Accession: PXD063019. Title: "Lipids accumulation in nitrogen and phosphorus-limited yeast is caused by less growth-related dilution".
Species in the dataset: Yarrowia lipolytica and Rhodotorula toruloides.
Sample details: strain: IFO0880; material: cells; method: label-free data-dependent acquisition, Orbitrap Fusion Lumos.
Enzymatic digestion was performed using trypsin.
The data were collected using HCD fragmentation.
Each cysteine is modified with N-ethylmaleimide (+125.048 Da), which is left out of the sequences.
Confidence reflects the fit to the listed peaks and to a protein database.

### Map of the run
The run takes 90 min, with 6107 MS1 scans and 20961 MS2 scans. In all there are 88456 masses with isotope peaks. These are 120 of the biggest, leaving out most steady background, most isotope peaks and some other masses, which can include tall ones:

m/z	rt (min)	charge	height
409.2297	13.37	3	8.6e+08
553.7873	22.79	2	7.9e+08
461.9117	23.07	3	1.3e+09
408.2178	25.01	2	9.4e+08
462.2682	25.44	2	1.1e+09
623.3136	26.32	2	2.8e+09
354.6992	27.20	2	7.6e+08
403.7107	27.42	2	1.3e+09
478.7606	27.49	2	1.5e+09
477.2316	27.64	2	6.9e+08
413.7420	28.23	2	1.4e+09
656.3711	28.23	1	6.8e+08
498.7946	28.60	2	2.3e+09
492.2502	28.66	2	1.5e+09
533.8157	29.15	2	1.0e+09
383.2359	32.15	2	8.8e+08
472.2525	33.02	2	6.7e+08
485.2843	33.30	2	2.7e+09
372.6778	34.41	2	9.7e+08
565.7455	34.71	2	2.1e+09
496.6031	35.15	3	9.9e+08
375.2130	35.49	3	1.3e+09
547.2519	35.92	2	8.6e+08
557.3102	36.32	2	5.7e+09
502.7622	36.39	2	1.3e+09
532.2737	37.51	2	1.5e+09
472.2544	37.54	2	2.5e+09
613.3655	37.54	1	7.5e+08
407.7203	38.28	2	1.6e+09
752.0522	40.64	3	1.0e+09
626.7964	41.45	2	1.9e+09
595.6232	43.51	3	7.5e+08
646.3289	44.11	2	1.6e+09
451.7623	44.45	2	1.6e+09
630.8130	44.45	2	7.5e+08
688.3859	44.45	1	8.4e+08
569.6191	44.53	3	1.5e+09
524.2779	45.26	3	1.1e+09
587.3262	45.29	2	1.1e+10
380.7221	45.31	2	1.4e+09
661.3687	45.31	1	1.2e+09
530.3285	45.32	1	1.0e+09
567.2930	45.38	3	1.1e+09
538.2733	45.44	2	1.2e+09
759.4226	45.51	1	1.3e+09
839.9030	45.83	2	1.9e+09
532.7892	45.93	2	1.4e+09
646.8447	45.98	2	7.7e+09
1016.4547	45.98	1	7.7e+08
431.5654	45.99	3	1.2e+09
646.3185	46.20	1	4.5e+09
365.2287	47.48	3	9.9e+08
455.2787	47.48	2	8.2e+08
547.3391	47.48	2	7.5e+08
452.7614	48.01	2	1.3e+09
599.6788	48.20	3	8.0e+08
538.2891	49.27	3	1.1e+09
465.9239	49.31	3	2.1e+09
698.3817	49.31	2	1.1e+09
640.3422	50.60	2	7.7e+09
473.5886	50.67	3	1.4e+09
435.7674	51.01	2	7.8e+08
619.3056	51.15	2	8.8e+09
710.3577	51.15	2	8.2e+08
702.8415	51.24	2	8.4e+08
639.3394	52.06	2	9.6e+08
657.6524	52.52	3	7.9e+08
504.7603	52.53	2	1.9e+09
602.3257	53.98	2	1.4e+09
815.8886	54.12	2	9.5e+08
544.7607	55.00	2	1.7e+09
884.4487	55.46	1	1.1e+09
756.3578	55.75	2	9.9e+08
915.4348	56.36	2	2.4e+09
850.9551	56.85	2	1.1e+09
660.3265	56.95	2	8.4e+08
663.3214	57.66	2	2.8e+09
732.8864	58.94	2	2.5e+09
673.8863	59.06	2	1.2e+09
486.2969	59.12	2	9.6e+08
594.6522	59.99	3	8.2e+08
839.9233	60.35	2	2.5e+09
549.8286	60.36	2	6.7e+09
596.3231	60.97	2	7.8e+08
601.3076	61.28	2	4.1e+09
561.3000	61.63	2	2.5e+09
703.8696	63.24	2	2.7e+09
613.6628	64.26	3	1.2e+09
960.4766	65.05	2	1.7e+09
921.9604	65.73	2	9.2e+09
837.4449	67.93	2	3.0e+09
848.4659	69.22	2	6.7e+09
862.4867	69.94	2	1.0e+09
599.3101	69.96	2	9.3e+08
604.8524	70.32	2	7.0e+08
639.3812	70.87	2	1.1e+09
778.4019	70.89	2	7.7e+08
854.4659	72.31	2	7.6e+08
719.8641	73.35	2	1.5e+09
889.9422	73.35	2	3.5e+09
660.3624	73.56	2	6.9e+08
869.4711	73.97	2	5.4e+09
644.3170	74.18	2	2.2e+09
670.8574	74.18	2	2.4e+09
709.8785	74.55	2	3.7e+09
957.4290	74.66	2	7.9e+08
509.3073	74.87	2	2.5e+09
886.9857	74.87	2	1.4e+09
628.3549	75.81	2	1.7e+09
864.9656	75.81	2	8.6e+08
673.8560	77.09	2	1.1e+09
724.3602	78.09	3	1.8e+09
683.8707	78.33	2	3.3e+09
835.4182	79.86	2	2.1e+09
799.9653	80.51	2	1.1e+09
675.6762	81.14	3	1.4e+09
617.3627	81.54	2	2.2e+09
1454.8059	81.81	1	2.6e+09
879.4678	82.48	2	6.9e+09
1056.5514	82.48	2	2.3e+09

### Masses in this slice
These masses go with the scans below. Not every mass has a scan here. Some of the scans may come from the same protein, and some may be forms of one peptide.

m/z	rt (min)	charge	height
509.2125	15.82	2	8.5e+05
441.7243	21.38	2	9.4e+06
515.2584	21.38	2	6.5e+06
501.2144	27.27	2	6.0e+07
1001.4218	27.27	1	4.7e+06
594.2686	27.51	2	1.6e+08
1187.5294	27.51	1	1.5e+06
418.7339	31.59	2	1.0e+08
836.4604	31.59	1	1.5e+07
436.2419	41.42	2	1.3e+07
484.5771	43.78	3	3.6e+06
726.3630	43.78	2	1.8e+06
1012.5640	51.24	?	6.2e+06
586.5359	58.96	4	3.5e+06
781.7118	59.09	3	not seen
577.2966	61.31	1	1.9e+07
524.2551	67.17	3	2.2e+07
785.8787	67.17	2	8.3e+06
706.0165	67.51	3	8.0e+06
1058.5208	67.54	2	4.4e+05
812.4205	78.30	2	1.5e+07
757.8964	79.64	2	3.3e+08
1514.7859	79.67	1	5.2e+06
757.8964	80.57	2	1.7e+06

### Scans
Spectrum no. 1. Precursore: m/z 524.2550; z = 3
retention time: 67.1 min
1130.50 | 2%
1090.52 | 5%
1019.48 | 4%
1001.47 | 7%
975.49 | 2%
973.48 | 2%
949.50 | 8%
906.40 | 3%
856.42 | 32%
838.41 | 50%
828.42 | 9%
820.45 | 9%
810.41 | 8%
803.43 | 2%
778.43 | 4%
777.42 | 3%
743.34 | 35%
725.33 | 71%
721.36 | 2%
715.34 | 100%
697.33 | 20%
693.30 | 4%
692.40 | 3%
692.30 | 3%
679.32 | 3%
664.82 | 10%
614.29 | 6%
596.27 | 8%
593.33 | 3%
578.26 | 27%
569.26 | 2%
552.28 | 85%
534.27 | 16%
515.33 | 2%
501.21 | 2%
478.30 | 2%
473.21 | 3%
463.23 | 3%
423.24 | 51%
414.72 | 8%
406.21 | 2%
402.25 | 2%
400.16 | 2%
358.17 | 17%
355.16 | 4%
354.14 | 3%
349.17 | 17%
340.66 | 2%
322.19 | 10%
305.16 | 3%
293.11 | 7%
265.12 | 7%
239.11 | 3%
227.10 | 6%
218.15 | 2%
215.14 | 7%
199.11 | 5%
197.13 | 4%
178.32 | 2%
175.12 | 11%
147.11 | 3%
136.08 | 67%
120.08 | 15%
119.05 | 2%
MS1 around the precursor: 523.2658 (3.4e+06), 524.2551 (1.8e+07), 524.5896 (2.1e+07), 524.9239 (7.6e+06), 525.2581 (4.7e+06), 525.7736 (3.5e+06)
Matches: {"EITHDFLYETFR": "99%"}
Source protein: GTP binding protein (AAT19DRAFT_14601, A0A2T0A8A3)
Assigned peaks: 175.12 (y1+) | 322.19 (y2+) | 423.24 (y3+) | 552.28 (y4+) | 715.34 (y5+) | 358.17 (y5++) | 828.42 (y6+) | 414.72 (y6++) | 975.49 (y7+) | 1090.52 (y8+) | 614.29 (y9++) | 664.82 (y10++) | 721.36 (y11++) | 596.27 (b5+) | 743.34 (b6+) | 856.42 (b7+) | 1019.48 (b8+) | 305.16 (y2-NH3+) | 406.21 (y3-NH3+) | 534.27 (y4-H2O+) | 697.33 (y5-H2O+) | 349.17 (y5-H2O++) | 810.41 (y6-H2O+) | 463.23 (b4-H2O+) | 578.26 (b5-H2O+) | 725.33 (b6-H2O+) | 838.41 (b7-H2O+) | 1001.47 (b8-H2O+) | 215.14 (a2+) | 239.11 (internal TH) | 265.12 (internal YE-CO) | 293.11 (internal YE) | 354.14 (internal THD) | 400.16 (internal HDF) | 120.08 (imm F) | 136.08 (imm Y)
Likely co-fragmented peptide: GREEGYVDFLNIR [z=3] - 402.25 (y3+) | 515.33 (y4+) | 692.30 (b6+) | 777.42 (y6+) | 906.40 (b8+)

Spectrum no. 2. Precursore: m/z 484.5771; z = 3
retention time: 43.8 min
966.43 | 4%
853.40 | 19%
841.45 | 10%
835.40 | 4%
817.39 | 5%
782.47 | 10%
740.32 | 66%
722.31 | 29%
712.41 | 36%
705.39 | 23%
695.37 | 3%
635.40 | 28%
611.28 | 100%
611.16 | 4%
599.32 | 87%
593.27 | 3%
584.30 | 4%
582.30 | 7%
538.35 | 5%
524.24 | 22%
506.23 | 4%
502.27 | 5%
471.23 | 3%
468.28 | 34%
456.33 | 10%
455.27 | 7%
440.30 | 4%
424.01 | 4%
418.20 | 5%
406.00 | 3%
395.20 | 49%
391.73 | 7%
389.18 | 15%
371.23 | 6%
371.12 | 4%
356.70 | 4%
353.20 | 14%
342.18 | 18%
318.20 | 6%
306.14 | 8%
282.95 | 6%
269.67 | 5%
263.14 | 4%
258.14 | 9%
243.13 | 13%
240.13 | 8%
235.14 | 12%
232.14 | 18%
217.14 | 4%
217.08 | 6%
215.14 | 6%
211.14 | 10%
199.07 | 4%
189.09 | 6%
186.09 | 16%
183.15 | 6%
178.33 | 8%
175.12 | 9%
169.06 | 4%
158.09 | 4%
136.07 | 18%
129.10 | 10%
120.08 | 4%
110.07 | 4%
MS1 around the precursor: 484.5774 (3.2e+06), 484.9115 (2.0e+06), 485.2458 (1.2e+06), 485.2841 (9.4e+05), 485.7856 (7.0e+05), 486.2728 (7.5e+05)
Matches: {"KEPLMLESEYGR": "99%"}
Source protein: RHTO0S03e06656g1_1 (RHTO0S_03e06656g, A0A061AM71)
Assigned peaks: 175.12 (y1+) | 232.14 (y2+) | 395.20 (y3+) | 524.24 (y4+) | 611.28 (y5+) | 306.14 (y5++) | 740.32 (y6+) | 853.40 (y7+) | 258.14 (b2+) | 468.28 (b4+) | 599.32 (b5+) | 712.41 (b6+) | 356.70 (b6++) | 841.45 (b7+) | 158.09 (y1-NH3+) | 506.23 (y4-H2O+) | 593.27 (y5-H2O+) | 722.31 (y6-H2O+) | 835.40 (y7-H2O+) | 418.20 (y7-H2O++) | 966.43 (y8-H2O+) | 240.13 (b2-H2O+) | 582.30 (b5-NH3+) | 695.37 (b6-NH3+) | 183.15 (internal PL-CO) | 189.09 (internal ES-CO) | 199.07 (internal ES-H2O) | 211.14 (internal PL) | 215.14 (internal LE-CO) | 217.08 (internal ES) | 243.13 (internal LE) | 342.18 (internal PLM) | 455.27 (internal PLML) | 471.23 (internal EPLM) | 136.07 (imm Y)

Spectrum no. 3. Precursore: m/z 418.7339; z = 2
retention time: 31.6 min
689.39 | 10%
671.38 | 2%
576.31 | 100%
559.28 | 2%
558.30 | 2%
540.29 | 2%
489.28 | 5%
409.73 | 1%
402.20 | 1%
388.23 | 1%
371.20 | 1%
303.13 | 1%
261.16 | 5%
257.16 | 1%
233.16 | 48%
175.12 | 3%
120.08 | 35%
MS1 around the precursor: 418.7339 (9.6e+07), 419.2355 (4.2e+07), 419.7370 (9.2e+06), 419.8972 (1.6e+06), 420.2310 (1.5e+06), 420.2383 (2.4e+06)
Matches: {"FISTNVR": "99%"}
Source protein: Fructose-1,6-bisphosphatase (FGENESH: predicted gene_7.297, A0A0K3CLG1)
Assigned peaks: 175.12 (y1+) | 388.23 (y3+) | 489.28 (y4+) | 576.31 (y5+) | 689.39 (y6+) | 261.16 (b2+) | 257.16 (y2-NH3+) | 371.20 (y3-NH3+) | 558.30 (y5-H2O+) | 559.28 (y5-NH3+) | 671.38 (y6-H2O+) | 233.16 (a2+) | 409.73 (precursor-H2O++) | 303.13 (internal STN) | 402.20 (internal STNV) | 120.08 (imm F)

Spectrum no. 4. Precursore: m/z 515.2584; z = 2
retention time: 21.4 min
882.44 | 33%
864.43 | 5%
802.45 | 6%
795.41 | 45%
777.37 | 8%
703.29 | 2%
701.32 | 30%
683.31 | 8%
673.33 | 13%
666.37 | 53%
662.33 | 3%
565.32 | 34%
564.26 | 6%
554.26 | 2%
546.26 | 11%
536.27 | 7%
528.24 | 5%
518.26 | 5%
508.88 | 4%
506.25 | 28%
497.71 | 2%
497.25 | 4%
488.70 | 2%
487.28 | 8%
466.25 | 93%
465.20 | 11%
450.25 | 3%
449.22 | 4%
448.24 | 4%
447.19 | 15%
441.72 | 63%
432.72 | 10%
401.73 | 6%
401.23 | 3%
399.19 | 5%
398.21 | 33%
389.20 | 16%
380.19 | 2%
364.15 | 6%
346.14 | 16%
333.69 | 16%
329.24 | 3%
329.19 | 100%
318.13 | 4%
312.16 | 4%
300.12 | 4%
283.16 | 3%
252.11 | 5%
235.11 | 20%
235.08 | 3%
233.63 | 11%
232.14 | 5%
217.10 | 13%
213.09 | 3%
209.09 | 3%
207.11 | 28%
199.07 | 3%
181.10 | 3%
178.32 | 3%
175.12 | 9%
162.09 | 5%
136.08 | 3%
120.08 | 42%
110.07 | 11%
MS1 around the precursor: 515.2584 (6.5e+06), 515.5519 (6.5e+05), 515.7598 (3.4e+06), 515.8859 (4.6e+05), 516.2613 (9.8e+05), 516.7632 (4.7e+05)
Matches: {"FSETVHPGR": "99%"}
Source protein: RHTO0S15e05028g1_1 (RHTO0S_15e05028g, A0A061BDJ0)
Assigned peaks: 175.12 (y1+) | 232.14 (y2+) | 329.19 (y3+) | 466.25 (y4+) | 233.63 (y4++) | 565.32 (y5+) | 283.16 (y5++) | 666.37 (y6+) | 333.69 (y6++) | 795.41 (y7+) | 398.21 (y7++) | 882.44 (y8+) | 441.72 (y8++) | 235.11 (b2+) | 364.15 (b3+) | 465.20 (b4+) | 564.26 (b5+) | 701.32 (b6+) | 312.16 (y3-NH3+) | 448.24 (y4-H2O+) | 449.22 (y4-NH3+) | 389.20 (y7-H2O++) | 864.43 (y8-H2O+) | 432.72 (y8-H2O++) | 217.10 (b2-H2O+) | 346.14 (b3-H2O+) | 447.19 (b4-H2O+) | 546.26 (b5-H2O+) | 683.31 (b6-H2O+) | 207.11 (a2+) | 536.27 (a5+) | 673.33 (a6+) | 506.25 (precursor-H2O++) | 300.12 (internal SET-H2O) | 318.13 (internal SET) | 110.07 (imm H) | 120.08 (imm F)

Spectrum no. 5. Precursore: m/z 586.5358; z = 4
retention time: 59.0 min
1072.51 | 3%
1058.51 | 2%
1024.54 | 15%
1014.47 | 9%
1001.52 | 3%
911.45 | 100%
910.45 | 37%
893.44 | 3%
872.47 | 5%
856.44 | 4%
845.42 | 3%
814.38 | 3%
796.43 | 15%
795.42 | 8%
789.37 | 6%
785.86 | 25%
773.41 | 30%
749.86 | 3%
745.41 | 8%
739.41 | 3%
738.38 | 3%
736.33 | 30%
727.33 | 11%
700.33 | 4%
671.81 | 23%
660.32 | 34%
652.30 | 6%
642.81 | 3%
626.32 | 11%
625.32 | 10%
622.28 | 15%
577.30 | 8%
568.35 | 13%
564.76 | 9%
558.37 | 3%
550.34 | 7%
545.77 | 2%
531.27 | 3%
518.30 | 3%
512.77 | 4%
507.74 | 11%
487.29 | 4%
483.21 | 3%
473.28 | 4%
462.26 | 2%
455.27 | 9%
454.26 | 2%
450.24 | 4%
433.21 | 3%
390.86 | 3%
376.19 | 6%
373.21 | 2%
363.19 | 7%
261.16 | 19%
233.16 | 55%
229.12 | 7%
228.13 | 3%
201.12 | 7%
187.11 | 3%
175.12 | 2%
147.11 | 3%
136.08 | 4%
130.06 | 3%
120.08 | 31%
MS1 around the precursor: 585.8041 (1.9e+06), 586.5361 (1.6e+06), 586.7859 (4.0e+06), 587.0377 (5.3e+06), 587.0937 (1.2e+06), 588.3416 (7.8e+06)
Matches: {"RYPWGIVEVDNPQHSDFQR": "99%"}
Source protein: GTP binding protein (AAT19DRAFT_14601, A0A2T0A8A3)
Assigned peaks: 175.12 (y1+) | 450.24 (y3+) | 652.30 (y5+) | 789.37 (y6+) | 1014.47 (y8+) | 507.74 (y8++) | 564.76 (y9++) | 622.28 (y10++) | 671.81 (y11++) | 736.33 (y12++) | 785.86 (y13++) | 660.32 (b5+) | 773.41 (b6+) | 872.47 (b7+) | 1001.52 (b8+) | 727.33 (y12-H2O++) | 745.41 (a6+) | 120.08 (imm F) | 136.08 (imm Y)

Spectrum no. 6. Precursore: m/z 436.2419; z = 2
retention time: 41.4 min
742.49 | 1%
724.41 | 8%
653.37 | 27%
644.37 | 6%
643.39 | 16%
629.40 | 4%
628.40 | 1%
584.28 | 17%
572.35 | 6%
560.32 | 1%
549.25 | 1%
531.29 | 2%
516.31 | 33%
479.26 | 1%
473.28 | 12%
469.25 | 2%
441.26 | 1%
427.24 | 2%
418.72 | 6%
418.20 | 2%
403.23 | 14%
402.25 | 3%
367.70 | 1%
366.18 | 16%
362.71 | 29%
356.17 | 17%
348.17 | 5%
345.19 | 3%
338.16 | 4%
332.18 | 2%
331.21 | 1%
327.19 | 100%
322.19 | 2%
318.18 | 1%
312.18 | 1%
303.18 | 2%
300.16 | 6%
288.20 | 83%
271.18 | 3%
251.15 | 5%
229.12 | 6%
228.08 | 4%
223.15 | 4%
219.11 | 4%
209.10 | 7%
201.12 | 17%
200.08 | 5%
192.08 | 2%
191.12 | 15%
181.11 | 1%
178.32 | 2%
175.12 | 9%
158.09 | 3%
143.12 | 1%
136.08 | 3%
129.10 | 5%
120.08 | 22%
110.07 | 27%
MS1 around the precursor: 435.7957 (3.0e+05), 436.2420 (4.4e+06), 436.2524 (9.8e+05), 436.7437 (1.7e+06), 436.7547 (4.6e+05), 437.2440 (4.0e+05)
Matches: {"FAHLDLR": "99%"}
Source protein: Uncharacterized protein (FGENESH: predicted gene_7.277, A0A0K3CLE9)
Assigned peaks: 175.12 (y1+) | 288.20 (y2+) | 403.23 (y3+) | 516.31 (y4+) | 653.37 (y5+) | 327.19 (y5++) | 724.41 (y6+) | 362.71 (y6++) | 219.11 (b2+) | 356.17 (b3+) | 469.25 (b4+) | 584.28 (b5+) | 158.09 (y1-NH3+) | 271.18 (y2-NH3+) | 318.18 (y5-H2O++) | 338.16 (b3-H2O+) | 191.12 (a2+) | 441.26 (a4+) | 427.24 (precursor-H2O++) | 181.11 (internal AH-CO) | 201.12 (internal LD-CO) | 209.10 (internal AH) | 223.15 (internal HL-CO) | 229.12 (internal LD) | 251.15 (internal HL) | 322.19 (internal AHL) | 366.18 (internal HLD) | 479.26 (internal HLDL) | 110.07 (imm H) | 120.08 (imm F)

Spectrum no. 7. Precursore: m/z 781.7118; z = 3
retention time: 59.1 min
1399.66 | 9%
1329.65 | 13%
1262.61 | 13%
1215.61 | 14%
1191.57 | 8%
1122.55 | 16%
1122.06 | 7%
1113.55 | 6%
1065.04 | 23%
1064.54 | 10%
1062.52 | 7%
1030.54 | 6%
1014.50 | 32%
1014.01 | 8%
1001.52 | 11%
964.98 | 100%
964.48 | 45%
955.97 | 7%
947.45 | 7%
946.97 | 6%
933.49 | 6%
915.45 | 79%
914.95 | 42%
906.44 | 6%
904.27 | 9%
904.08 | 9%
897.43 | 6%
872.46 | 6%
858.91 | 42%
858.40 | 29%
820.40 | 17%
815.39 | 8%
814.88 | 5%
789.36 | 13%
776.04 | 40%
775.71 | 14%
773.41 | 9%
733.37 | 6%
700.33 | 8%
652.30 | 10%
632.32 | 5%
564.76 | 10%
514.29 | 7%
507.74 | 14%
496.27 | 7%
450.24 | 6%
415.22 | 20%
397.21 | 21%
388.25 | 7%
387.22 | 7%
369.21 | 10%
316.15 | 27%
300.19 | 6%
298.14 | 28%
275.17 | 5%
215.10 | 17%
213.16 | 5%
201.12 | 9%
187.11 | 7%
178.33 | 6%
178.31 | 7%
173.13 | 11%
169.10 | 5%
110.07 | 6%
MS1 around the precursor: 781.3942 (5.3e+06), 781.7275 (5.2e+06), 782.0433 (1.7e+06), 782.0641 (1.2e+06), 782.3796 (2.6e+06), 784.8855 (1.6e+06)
The same neutral mass as scan 5, in a different charge state and at about the same time. Shared peaks include that scan's b6+, b8+, y3+, y5+, y6+, y8++ and y9++.
Matches: {"RYPWGIVEVDNPQHSDFQR": "90%"}
Source protein: GTP binding protein (AAT19DRAFT_14601, A0A2T0A8A3)
Assigned peaks: 450.24 (y3+) | 652.30 (y5+) | 789.36 (y6+) | 507.74 (y8++) | 564.76 (y9++) | 773.41 (b6+) | 1001.52 (b8+) | 1215.61 (b10+) | 1329.65 (b11+) | 947.45 (b16++) | 775.71 (precursor-H2O+++) | 776.04 (precursor-NH3+++) | 110.07 (imm H)
Likely co-fragmented peptide: VDTVVISTQHAEEISTEDLQK [z=3] - 215.10 (b2+) | 275.17 (y2+) | 316.15 (b3+) | 388.25 (y3+) | 415.22 (b4+) | 514.29 (b5+) | 632.32 (y5+) | 733.37 (y6+) | 820.40 (y7+) | 933.49 (y8+) | 1191.57 (y10+) | 1262.61 (y11+) | 1399.66 (y12+)

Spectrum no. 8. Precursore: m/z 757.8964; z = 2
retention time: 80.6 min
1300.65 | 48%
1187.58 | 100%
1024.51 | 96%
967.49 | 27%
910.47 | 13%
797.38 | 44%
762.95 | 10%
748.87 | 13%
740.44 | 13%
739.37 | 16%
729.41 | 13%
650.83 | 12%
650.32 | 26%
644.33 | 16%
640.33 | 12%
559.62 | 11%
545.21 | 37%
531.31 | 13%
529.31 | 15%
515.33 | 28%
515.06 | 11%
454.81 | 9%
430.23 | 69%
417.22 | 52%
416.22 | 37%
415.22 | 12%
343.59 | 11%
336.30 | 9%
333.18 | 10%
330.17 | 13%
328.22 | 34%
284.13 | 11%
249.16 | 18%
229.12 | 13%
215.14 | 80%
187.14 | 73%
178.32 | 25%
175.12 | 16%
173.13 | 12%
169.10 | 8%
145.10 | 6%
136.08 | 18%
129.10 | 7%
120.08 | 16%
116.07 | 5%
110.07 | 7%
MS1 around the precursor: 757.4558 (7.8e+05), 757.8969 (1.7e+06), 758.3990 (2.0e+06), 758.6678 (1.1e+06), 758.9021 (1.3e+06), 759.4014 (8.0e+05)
Matches: {"TLLYGGIFGYPADK": "99%"}
Source protein: Fructose-1,6-bisphosphatase (FGENESH: predicted gene_7.297, A0A0K3CLG1)
Assigned peaks: 333.18 (y3+) | 430.23 (y4+) | 650.32 (y6+) | 797.38 (y7+) | 910.47 (y8+) | 967.49 (y9+) | 1024.51 (y10+) | 1187.58 (y11+) | 1300.65 (y12+) | 650.83 (y12++) | 215.14 (b2+) | 328.22 (b3+) | 129.10 (y1-H2O+) | 187.14 (a2+) | 169.10 (internal PA) | 284.13 (internal PAD) | 120.08 (imm F) | 136.08 (imm Y)

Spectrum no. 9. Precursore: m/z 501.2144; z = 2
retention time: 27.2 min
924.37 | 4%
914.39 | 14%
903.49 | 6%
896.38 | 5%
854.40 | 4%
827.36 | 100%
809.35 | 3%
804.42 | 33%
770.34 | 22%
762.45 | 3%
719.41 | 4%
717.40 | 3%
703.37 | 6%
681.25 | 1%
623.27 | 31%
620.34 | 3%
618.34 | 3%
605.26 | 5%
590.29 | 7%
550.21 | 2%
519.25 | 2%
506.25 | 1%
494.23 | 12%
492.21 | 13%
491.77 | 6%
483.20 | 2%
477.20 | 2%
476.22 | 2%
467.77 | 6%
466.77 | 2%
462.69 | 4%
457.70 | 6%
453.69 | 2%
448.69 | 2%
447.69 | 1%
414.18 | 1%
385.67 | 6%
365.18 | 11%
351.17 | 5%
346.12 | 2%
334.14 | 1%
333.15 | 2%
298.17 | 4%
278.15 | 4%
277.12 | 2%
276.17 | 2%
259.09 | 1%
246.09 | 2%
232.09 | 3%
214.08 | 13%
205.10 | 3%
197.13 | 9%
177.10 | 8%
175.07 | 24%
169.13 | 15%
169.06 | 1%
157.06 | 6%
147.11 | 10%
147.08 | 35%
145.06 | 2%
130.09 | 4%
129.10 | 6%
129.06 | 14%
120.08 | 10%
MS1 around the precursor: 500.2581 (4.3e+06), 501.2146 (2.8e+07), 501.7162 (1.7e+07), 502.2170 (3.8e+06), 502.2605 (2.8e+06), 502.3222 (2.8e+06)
Matches: {"SSGFEESMK": "99%"}
Source protein: RHTO0S07e03026g1_1 (RHTO0S_07e03026g, A0A061AYR5)
Assigned peaks: 147.11 (y1+) | 278.15 (y2+) | 365.18 (y3+) | 494.23 (y4+) | 623.27 (y5+) | 770.34 (y6+) | 385.67 (y6++) | 827.36 (y7+) | 414.18 (y7++) | 914.39 (y8+) | 457.70 (y8++) | 175.07 (b2+) | 232.09 (b3+) | 129.10 (y1-H2O+) | 130.09 (y1-NH3+) | 476.22 (y4-H2O+) | 477.20 (y4-NH3+) | 605.26 (y5-H2O+) | 809.35 (y7-H2O+) | 896.38 (y8-H2O+) | 448.69 (y8-H2O++) | 157.06 (b2-H2O+) | 214.08 (b3-H2O+) | 147.08 (a2+) | 492.21 (precursor-H2O++) | 145.06 (internal SG) | 177.10 (internal GF-CO) | 205.10 (internal GF) | 259.09 (internal EE) | 277.12 (internal FE) | 334.14 (internal GFE) | 346.12 (internal EES) | 120.08 (imm F)

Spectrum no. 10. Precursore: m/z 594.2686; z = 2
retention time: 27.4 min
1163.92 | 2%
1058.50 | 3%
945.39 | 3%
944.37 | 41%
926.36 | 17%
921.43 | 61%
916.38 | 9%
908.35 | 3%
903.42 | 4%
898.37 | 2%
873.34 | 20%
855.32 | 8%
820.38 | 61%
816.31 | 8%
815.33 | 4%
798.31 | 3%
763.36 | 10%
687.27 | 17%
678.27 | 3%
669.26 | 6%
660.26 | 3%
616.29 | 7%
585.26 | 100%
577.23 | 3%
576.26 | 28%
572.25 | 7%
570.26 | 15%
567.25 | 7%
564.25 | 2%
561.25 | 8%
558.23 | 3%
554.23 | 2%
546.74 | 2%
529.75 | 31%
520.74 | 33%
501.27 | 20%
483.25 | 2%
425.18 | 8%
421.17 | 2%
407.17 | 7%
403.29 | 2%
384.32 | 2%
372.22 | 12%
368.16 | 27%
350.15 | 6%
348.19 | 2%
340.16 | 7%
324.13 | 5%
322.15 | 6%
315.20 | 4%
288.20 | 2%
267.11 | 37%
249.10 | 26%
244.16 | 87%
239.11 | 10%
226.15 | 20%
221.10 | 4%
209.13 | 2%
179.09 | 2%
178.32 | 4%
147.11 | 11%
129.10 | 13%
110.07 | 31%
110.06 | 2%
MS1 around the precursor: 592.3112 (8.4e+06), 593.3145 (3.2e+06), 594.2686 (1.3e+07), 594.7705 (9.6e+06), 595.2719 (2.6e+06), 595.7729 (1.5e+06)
Matches: {"[Acetyl]-SHTGFDEGAPK": "99%"}
Source protein: Fructose-1,6-bisphosphatase (FGENESH: predicted gene_7.297, A0A0K3CLG1)
Assigned peaks: 147.11 (y1+) | 244.16 (y2+) | 315.20 (y3+) | 372.22 (y4+) | 501.27 (y5+) | 616.29 (y6+) | 763.36 (y7+) | 820.38 (y8+) | 921.43 (y9+) | 1058.50 (y10+) | 529.75 (y10++) | 267.11 (b2+) | 368.16 (b3+) | 425.18 (b4+) | 572.25 (b5+) | 687.27 (b6+) | 816.31 (b7+) | 873.34 (b8+) | 944.37 (b9+) | 129.10 (y1-H2O+) | 226.15 (y2-H2O+) | 483.25 (y5-H2O+) | 903.42 (y9-H2O+) | 520.74 (y10-H2O++) | 249.10 (b2-H2O+) | 350.15 (b3-H2O+) | 407.17 (b4-H2O+) | 554.23 (b5-H2O+) | 669.26 (b6-H2O+) | 798.31 (b7-H2O+) | 855.32 (b8-H2O+) | 926.36 (b9-H2O+) | 239.11 (a2+) | 340.16 (a3+) | 916.38 (a9+) | 585.26 (precursor-H2O++) | 421.17 (internal TGFD) | 110.07 (imm H)

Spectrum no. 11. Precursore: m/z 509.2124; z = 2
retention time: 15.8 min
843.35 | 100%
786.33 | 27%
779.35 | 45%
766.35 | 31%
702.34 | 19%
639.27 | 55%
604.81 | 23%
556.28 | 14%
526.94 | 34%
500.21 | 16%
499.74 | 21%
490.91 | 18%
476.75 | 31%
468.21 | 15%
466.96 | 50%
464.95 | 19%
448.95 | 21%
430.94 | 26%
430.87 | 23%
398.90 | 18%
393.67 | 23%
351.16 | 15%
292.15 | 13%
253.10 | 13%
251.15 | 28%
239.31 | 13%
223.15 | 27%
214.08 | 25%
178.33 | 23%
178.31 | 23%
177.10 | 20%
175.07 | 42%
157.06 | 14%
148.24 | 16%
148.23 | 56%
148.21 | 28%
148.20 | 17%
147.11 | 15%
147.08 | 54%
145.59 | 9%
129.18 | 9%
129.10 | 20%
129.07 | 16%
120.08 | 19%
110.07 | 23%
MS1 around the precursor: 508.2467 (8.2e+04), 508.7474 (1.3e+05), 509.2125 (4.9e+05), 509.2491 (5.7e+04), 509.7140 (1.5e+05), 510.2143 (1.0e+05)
Relative to scan 9, the neutral mass is about 16.00 Da heavier. Shared peaks include scan 9's b2+ and y1+. Shifted by that mass, divided by the ion's charge: that scan's y5+ to 639.27, y6+ to 786.33, y6++ to 393.67, y7+ to 843.35.
Matches: {"SSGFEESM[Oxidation]K": "99%"}
Source protein: RHTO0S07e03026g1_1 (RHTO0S_07e03026g, A0A061AYR5)
Assigned peaks: 147.11 (y1+) | 639.27 (y5+) | 786.33 (y6+) | 393.67 (y6++) | 843.35 (y7+) | 175.07 (b2+) | 129.10 (y1-H2O+) | 779.35 (y7-CH4SO+) | 157.06 (b2-H2O+) | 214.08 (b3-H2O+) | 147.08 (a2+) | 120.08 (imm F)

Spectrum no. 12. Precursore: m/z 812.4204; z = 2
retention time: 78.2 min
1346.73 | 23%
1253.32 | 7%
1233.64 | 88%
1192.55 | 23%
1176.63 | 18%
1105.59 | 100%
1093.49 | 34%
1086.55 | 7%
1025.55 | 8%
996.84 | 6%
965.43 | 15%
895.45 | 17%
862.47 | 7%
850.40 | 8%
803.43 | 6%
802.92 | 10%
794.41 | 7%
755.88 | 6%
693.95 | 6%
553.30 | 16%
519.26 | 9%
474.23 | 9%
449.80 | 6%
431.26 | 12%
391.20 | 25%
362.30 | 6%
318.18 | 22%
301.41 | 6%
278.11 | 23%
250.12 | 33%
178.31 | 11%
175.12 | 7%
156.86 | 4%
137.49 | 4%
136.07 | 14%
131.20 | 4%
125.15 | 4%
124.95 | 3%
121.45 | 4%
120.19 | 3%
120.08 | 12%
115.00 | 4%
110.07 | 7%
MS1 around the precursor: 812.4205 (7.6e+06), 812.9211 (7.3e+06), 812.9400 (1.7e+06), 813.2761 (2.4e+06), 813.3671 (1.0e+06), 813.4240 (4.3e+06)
Matches: {"NYIGAPLTEELTFR": "99%"}
Source protein: intramembrane prenyl-peptidase Rce1 (FGENESH: predicted gene_18.112, A0A0K3CSU1)
Assigned peaks: 175.12 (y1+) | 794.41 (y6+) | 895.45 (y7+) | 1105.59 (y9+) | 553.30 (y9++) | 1176.63 (y10+) | 1233.64 (y11+) | 1346.73 (y12+) | 278.11 (b2+) | 391.20 (b3+) | 519.26 (b5+) | 250.12 (a2+) | 120.08 (imm F) | 136.07 (imm Y)

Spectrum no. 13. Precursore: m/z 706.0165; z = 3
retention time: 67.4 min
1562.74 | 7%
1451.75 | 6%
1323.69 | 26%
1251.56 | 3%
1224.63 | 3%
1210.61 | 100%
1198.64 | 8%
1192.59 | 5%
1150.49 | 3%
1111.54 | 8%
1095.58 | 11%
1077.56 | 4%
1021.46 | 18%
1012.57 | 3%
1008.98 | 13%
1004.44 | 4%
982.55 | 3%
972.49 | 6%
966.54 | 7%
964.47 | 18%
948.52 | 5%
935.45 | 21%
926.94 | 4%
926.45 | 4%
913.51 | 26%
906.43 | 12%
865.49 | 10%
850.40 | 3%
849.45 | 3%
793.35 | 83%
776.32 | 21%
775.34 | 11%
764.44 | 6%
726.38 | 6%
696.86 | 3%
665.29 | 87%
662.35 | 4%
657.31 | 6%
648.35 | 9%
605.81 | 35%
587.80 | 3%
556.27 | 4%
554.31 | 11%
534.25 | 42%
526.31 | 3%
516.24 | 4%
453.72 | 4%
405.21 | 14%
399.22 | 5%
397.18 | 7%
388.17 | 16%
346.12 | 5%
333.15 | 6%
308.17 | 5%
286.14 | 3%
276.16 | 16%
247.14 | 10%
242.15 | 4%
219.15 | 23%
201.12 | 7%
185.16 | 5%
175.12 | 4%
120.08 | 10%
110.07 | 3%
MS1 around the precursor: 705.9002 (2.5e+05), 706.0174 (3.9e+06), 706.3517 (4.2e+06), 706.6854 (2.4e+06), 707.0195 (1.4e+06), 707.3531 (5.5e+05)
Matches: {"VFGIHPLTTEDIQMEETR": "99%"}
Source protein: RHTO0S15e05028g1_1 (RHTO0S_15e05028g, A0A061BDJ0)
Assigned peaks: 175.12 (y1+) | 276.16 (y2+) | 405.21 (y3+) | 534.25 (y4+) | 665.29 (y5+) | 333.15 (y5++) | 793.35 (y6+) | 397.18 (y6++) | 906.43 (y7+) | 453.72 (y7++) | 1021.46 (y8+) | 1150.49 (y9+) | 1251.56 (y10+) | 1562.74 (y13+) | 850.40 (y14++) | 935.45 (y16++) | 1008.98 (y17++) | 247.14 (b2+) | 554.31 (b5+) | 764.44 (b7+) | 865.49 (b8+) | 966.54 (b9+) | 1095.58 (b10+) | 1210.61 (b11+) | 605.81 (b11++) | 1323.69 (b12+) | 662.35 (b12++) | 1451.75 (b13+) | 726.38 (b13++) | 516.24 (y4-H2O+) | 775.34 (y6-H2O+) | 776.32 (y6-NH3+) | 388.17 (y6-H2O++) | 1004.44 (y8-NH3+) | 926.45 (y16-H2O++) | 926.94 (y16-NH3++) | 948.52 (b9-H2O+) | 1077.56 (b10-H2O+) | 1192.59 (b11-H2O+) | 219.15 (a2+) | 242.15 (internal IQ) | 308.17 (internal GIH) | 346.12 (internal TED) | 657.31 (internal PLTTED) | 110.07 (imm H) | 120.08 (imm F)

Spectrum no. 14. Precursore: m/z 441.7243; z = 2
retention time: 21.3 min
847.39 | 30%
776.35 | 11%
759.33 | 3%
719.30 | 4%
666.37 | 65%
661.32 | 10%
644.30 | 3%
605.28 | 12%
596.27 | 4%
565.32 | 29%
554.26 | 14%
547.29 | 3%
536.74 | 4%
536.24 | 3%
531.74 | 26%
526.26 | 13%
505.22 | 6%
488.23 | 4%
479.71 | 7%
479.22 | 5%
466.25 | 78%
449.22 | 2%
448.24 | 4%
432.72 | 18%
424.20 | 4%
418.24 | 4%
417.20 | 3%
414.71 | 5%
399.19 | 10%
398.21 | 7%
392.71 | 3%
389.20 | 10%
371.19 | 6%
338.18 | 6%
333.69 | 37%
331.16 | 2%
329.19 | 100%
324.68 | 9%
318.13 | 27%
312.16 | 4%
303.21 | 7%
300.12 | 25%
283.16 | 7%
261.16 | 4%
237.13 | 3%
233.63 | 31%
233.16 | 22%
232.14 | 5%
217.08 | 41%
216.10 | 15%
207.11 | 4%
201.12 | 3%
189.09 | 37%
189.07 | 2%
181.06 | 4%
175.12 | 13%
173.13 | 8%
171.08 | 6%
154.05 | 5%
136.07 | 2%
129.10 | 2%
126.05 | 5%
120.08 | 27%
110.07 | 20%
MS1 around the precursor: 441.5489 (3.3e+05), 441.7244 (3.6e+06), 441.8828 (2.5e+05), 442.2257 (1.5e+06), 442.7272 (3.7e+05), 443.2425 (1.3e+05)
Against scan 4, the neutral mass is about 147.07 Da lighter. The two peak together, so the shorter may have broken off the longer in the ion source. Shared peaks include scan 4's y3+, y4+, y4++, y5+, y5++, y6+, y6++ and y7++. Moved by the same mass: that scan's b3+ to 217.08 (b2+ here), b4+ to 318.13 (b3+ here), b5+ to 417.20 (b4+ here), b6+ to 554.26 (b5+ here).
Matches: {"SETVHPGR": "99%"}
Source protein: RHTO0S15e05028g1_1 (RHTO0S_15e05028g, A0A061BDJ0)
Assigned peaks: 175.12 (y1+) | 232.14 (y2+) | 329.19 (y3+) | 466.25 (y4+) | 233.63 (y4++) | 565.32 (y5+) | 283.16 (y5++) | 666.37 (y6+) | 333.69 (y6++) | 398.21 (y7++) | 217.08 (b2+) | 318.13 (b3+) | 417.20 (b4+) | 554.26 (b5+) | 312.16 (y3-NH3+) | 448.24 (y4-H2O+) | 449.22 (y4-NH3+) | 324.68 (y6-H2O++) | 389.20 (y7-H2O++) | 300.12 (b3-H2O+) | 399.19 (b4-H2O+) | 536.24 (b5-H2O+) | 189.09 (a2+) | 526.26 (a5+) | 432.72 (precursor-H2O++) | 173.13 (internal TV-CO) | 201.12 (internal TV) | 237.13 (internal VH) | 338.18 (internal TVH) | 110.07 (imm H)

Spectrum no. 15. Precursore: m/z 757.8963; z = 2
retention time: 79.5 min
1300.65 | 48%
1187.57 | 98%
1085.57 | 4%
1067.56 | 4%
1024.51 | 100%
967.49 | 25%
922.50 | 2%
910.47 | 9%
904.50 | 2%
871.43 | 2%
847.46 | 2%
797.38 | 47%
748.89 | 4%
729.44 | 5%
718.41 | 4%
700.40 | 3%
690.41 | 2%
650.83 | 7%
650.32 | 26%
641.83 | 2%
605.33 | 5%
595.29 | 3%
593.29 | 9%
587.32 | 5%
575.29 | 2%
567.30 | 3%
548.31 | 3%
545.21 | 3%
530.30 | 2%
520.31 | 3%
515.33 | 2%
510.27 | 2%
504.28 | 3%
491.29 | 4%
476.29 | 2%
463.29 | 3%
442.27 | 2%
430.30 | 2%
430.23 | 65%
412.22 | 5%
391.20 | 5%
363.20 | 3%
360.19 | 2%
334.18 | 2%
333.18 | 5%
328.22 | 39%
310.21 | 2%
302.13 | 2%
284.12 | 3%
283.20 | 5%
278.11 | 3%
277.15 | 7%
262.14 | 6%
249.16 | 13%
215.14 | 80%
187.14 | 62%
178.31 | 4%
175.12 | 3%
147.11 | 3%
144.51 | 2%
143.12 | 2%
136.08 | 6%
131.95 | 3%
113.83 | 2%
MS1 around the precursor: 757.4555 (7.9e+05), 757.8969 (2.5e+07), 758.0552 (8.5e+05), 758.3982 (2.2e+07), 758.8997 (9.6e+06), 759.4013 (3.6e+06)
Same precursor as scan 8. Shared peaks include scan 8's y6+, y7+, y8+, y9+, y10+, y11+, y12+ and y12++.
Matches: {"TLLYGGIFGYPADK": "99%"}
Source protein: Fructose-1,6-bisphosphatase (FGENESH: predicted gene_7.297, A0A0K3CLG1)
Assigned peaks: 147.11 (y1+) | 262.14 (y2+) | 333.18 (y3+) | 430.23 (y4+) | 593.29 (y5+) | 650.32 (y6+) | 797.38 (y7+) | 910.47 (y8+) | 967.49 (y9+) | 1024.51 (y10+) | 1187.57 (y11+) | 1300.65 (y12+) | 650.83 (y12++) | 215.14 (b2+) | 328.22 (b3+) | 491.29 (b4+) | 548.31 (b5+) | 605.33 (b6+) | 718.41 (b7+) | 922.50 (b9+) | 1085.57 (b10+) | 412.22 (y4-H2O+) | 575.29 (y5-H2O+) | 641.83 (y12-H2O++) | 310.21 (b3-H2O+) | 530.30 (b5-H2O+) | 587.32 (b6-H2O+) | 700.40 (b7-H2O+) | 847.46 (b8-H2O+) | 904.50 (b9-H2O+) | 1067.56 (b10-H2O+) | 187.14 (a2+) | 463.29 (a4+) | 520.31 (a5+) | 748.89 (precursor-H2O++) | 249.16 (internal LY-CO) | 277.15 (internal LY) | 278.11 (internal YGG) | 284.12 (internal PAD) | 334.18 (internal LYG) | 391.20 (internal LYGG) | 136.08 (imm Y)

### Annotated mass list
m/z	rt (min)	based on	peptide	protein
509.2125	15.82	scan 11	SSGFEESM[Oxidation]K	RHTO0S07e03026g1_1 (A0A061AYR5)
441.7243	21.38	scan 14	SETVHPGR	RHTO0S15e05028g1_1 (A0A061BDJ0)
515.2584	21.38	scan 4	FSETVHPGR	RHTO0S15e05028g1_1 (A0A061BDJ0)
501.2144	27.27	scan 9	SSGFEESMK	RHTO0S07e03026g1_1 (A0A061AYR5)
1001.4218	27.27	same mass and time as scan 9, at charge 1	SSGFEESMK	RHTO0S07e03026g1_1 (A0A061AYR5)
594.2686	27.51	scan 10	[Acetyl]-SHTGFDEGAPK	Fructose-1,6-bisphosphatase (A0A0K3CLG1)
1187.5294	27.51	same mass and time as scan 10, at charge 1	[Acetyl]-SHTGFDEGAPK	Fructose-1,6-bisphosphatase (A0A0K3CLG1)
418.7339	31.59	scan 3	FISTNVR	Fructose-1,6-bisphosphatase (A0A0K3CLG1)
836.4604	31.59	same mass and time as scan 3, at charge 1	FISTNVR	Fructose-1,6-bisphosphatase (A0A0K3CLG1)
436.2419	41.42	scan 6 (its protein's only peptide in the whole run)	FAHLDLR	Uncharacterized protein (A0A0K3CLE9) (rests on one peptide)
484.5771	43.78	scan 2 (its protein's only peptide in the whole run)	KEPLMLESEYGR	RHTO0S03e06656g1_1 (A0A061AM71) (rests on one peptide)
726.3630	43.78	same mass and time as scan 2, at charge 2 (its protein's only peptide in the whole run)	KEPLMLESEYGR	RHTO0S03e06656g1_1 (A0A061AM71) (rests on one peptide)
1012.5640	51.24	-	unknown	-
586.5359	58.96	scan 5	RYPWGIVEVDNPQHSDFQR	GTP binding protein (A0A2T0A8A3)
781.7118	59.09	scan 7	RYPWGIVEVDNPQHSDFQR	GTP binding protein (A0A2T0A8A3)
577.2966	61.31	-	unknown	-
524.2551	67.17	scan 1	EITHDFLYETFR	GTP binding protein (A0A2T0A8A3)
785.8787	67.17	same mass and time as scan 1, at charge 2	EITHDFLYETFR	GTP binding protein (A0A2T0A8A3)
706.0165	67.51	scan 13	VFGIHPLTTEDIQMEETR	RHTO0S15e05028g1_1 (A0A061BDJ0)
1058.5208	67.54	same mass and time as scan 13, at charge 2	VFGIHPLTTEDIQMEETR	RHTO0S15e05028g1_1 (A0A061BDJ0)
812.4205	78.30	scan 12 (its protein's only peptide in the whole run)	NYIGAPLTEELTFR	intramembrane prenyl-peptidase Rce1 (A0A0K3CSU1) (rests on one peptide)
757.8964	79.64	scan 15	TLLYGGIFGYPADK	Fructose-1,6-bisphosphatase (A0A0K3CLG1)
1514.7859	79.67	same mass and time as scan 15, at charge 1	TLLYGGIFGYPADK	Fructose-1,6-bisphosphatase (A0A0K3CLG1)
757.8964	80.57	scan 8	TLLYGGIFGYPADK	Fructose-1,6-bisphosphatase (A0A0K3CLG1)

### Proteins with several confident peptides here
- Scans 1, 5 and 7: 2 peptides of GTP binding protein (AAT19DRAFT_14601, A0A2T0A8A3). These scans cover residues 239-257 and 272-283 of its 407 residues.
- Scans 3, 8, 10 and 15: 3 peptides of Fructose-1,6-bisphosphatase (FGENESH: predicted gene_7.297, A0A0K3CLG1). These scans cover residues 2-12, 49-55 and 260-273 of its 339 residues.
- Scans 4, 13 and 14: 3 peptides of RHTO0S15e05028g1_1 (RHTO0S_15e05028g, A0A061BDJ0). These scans cover residues 296-304 and 514-531 of its 802 residues.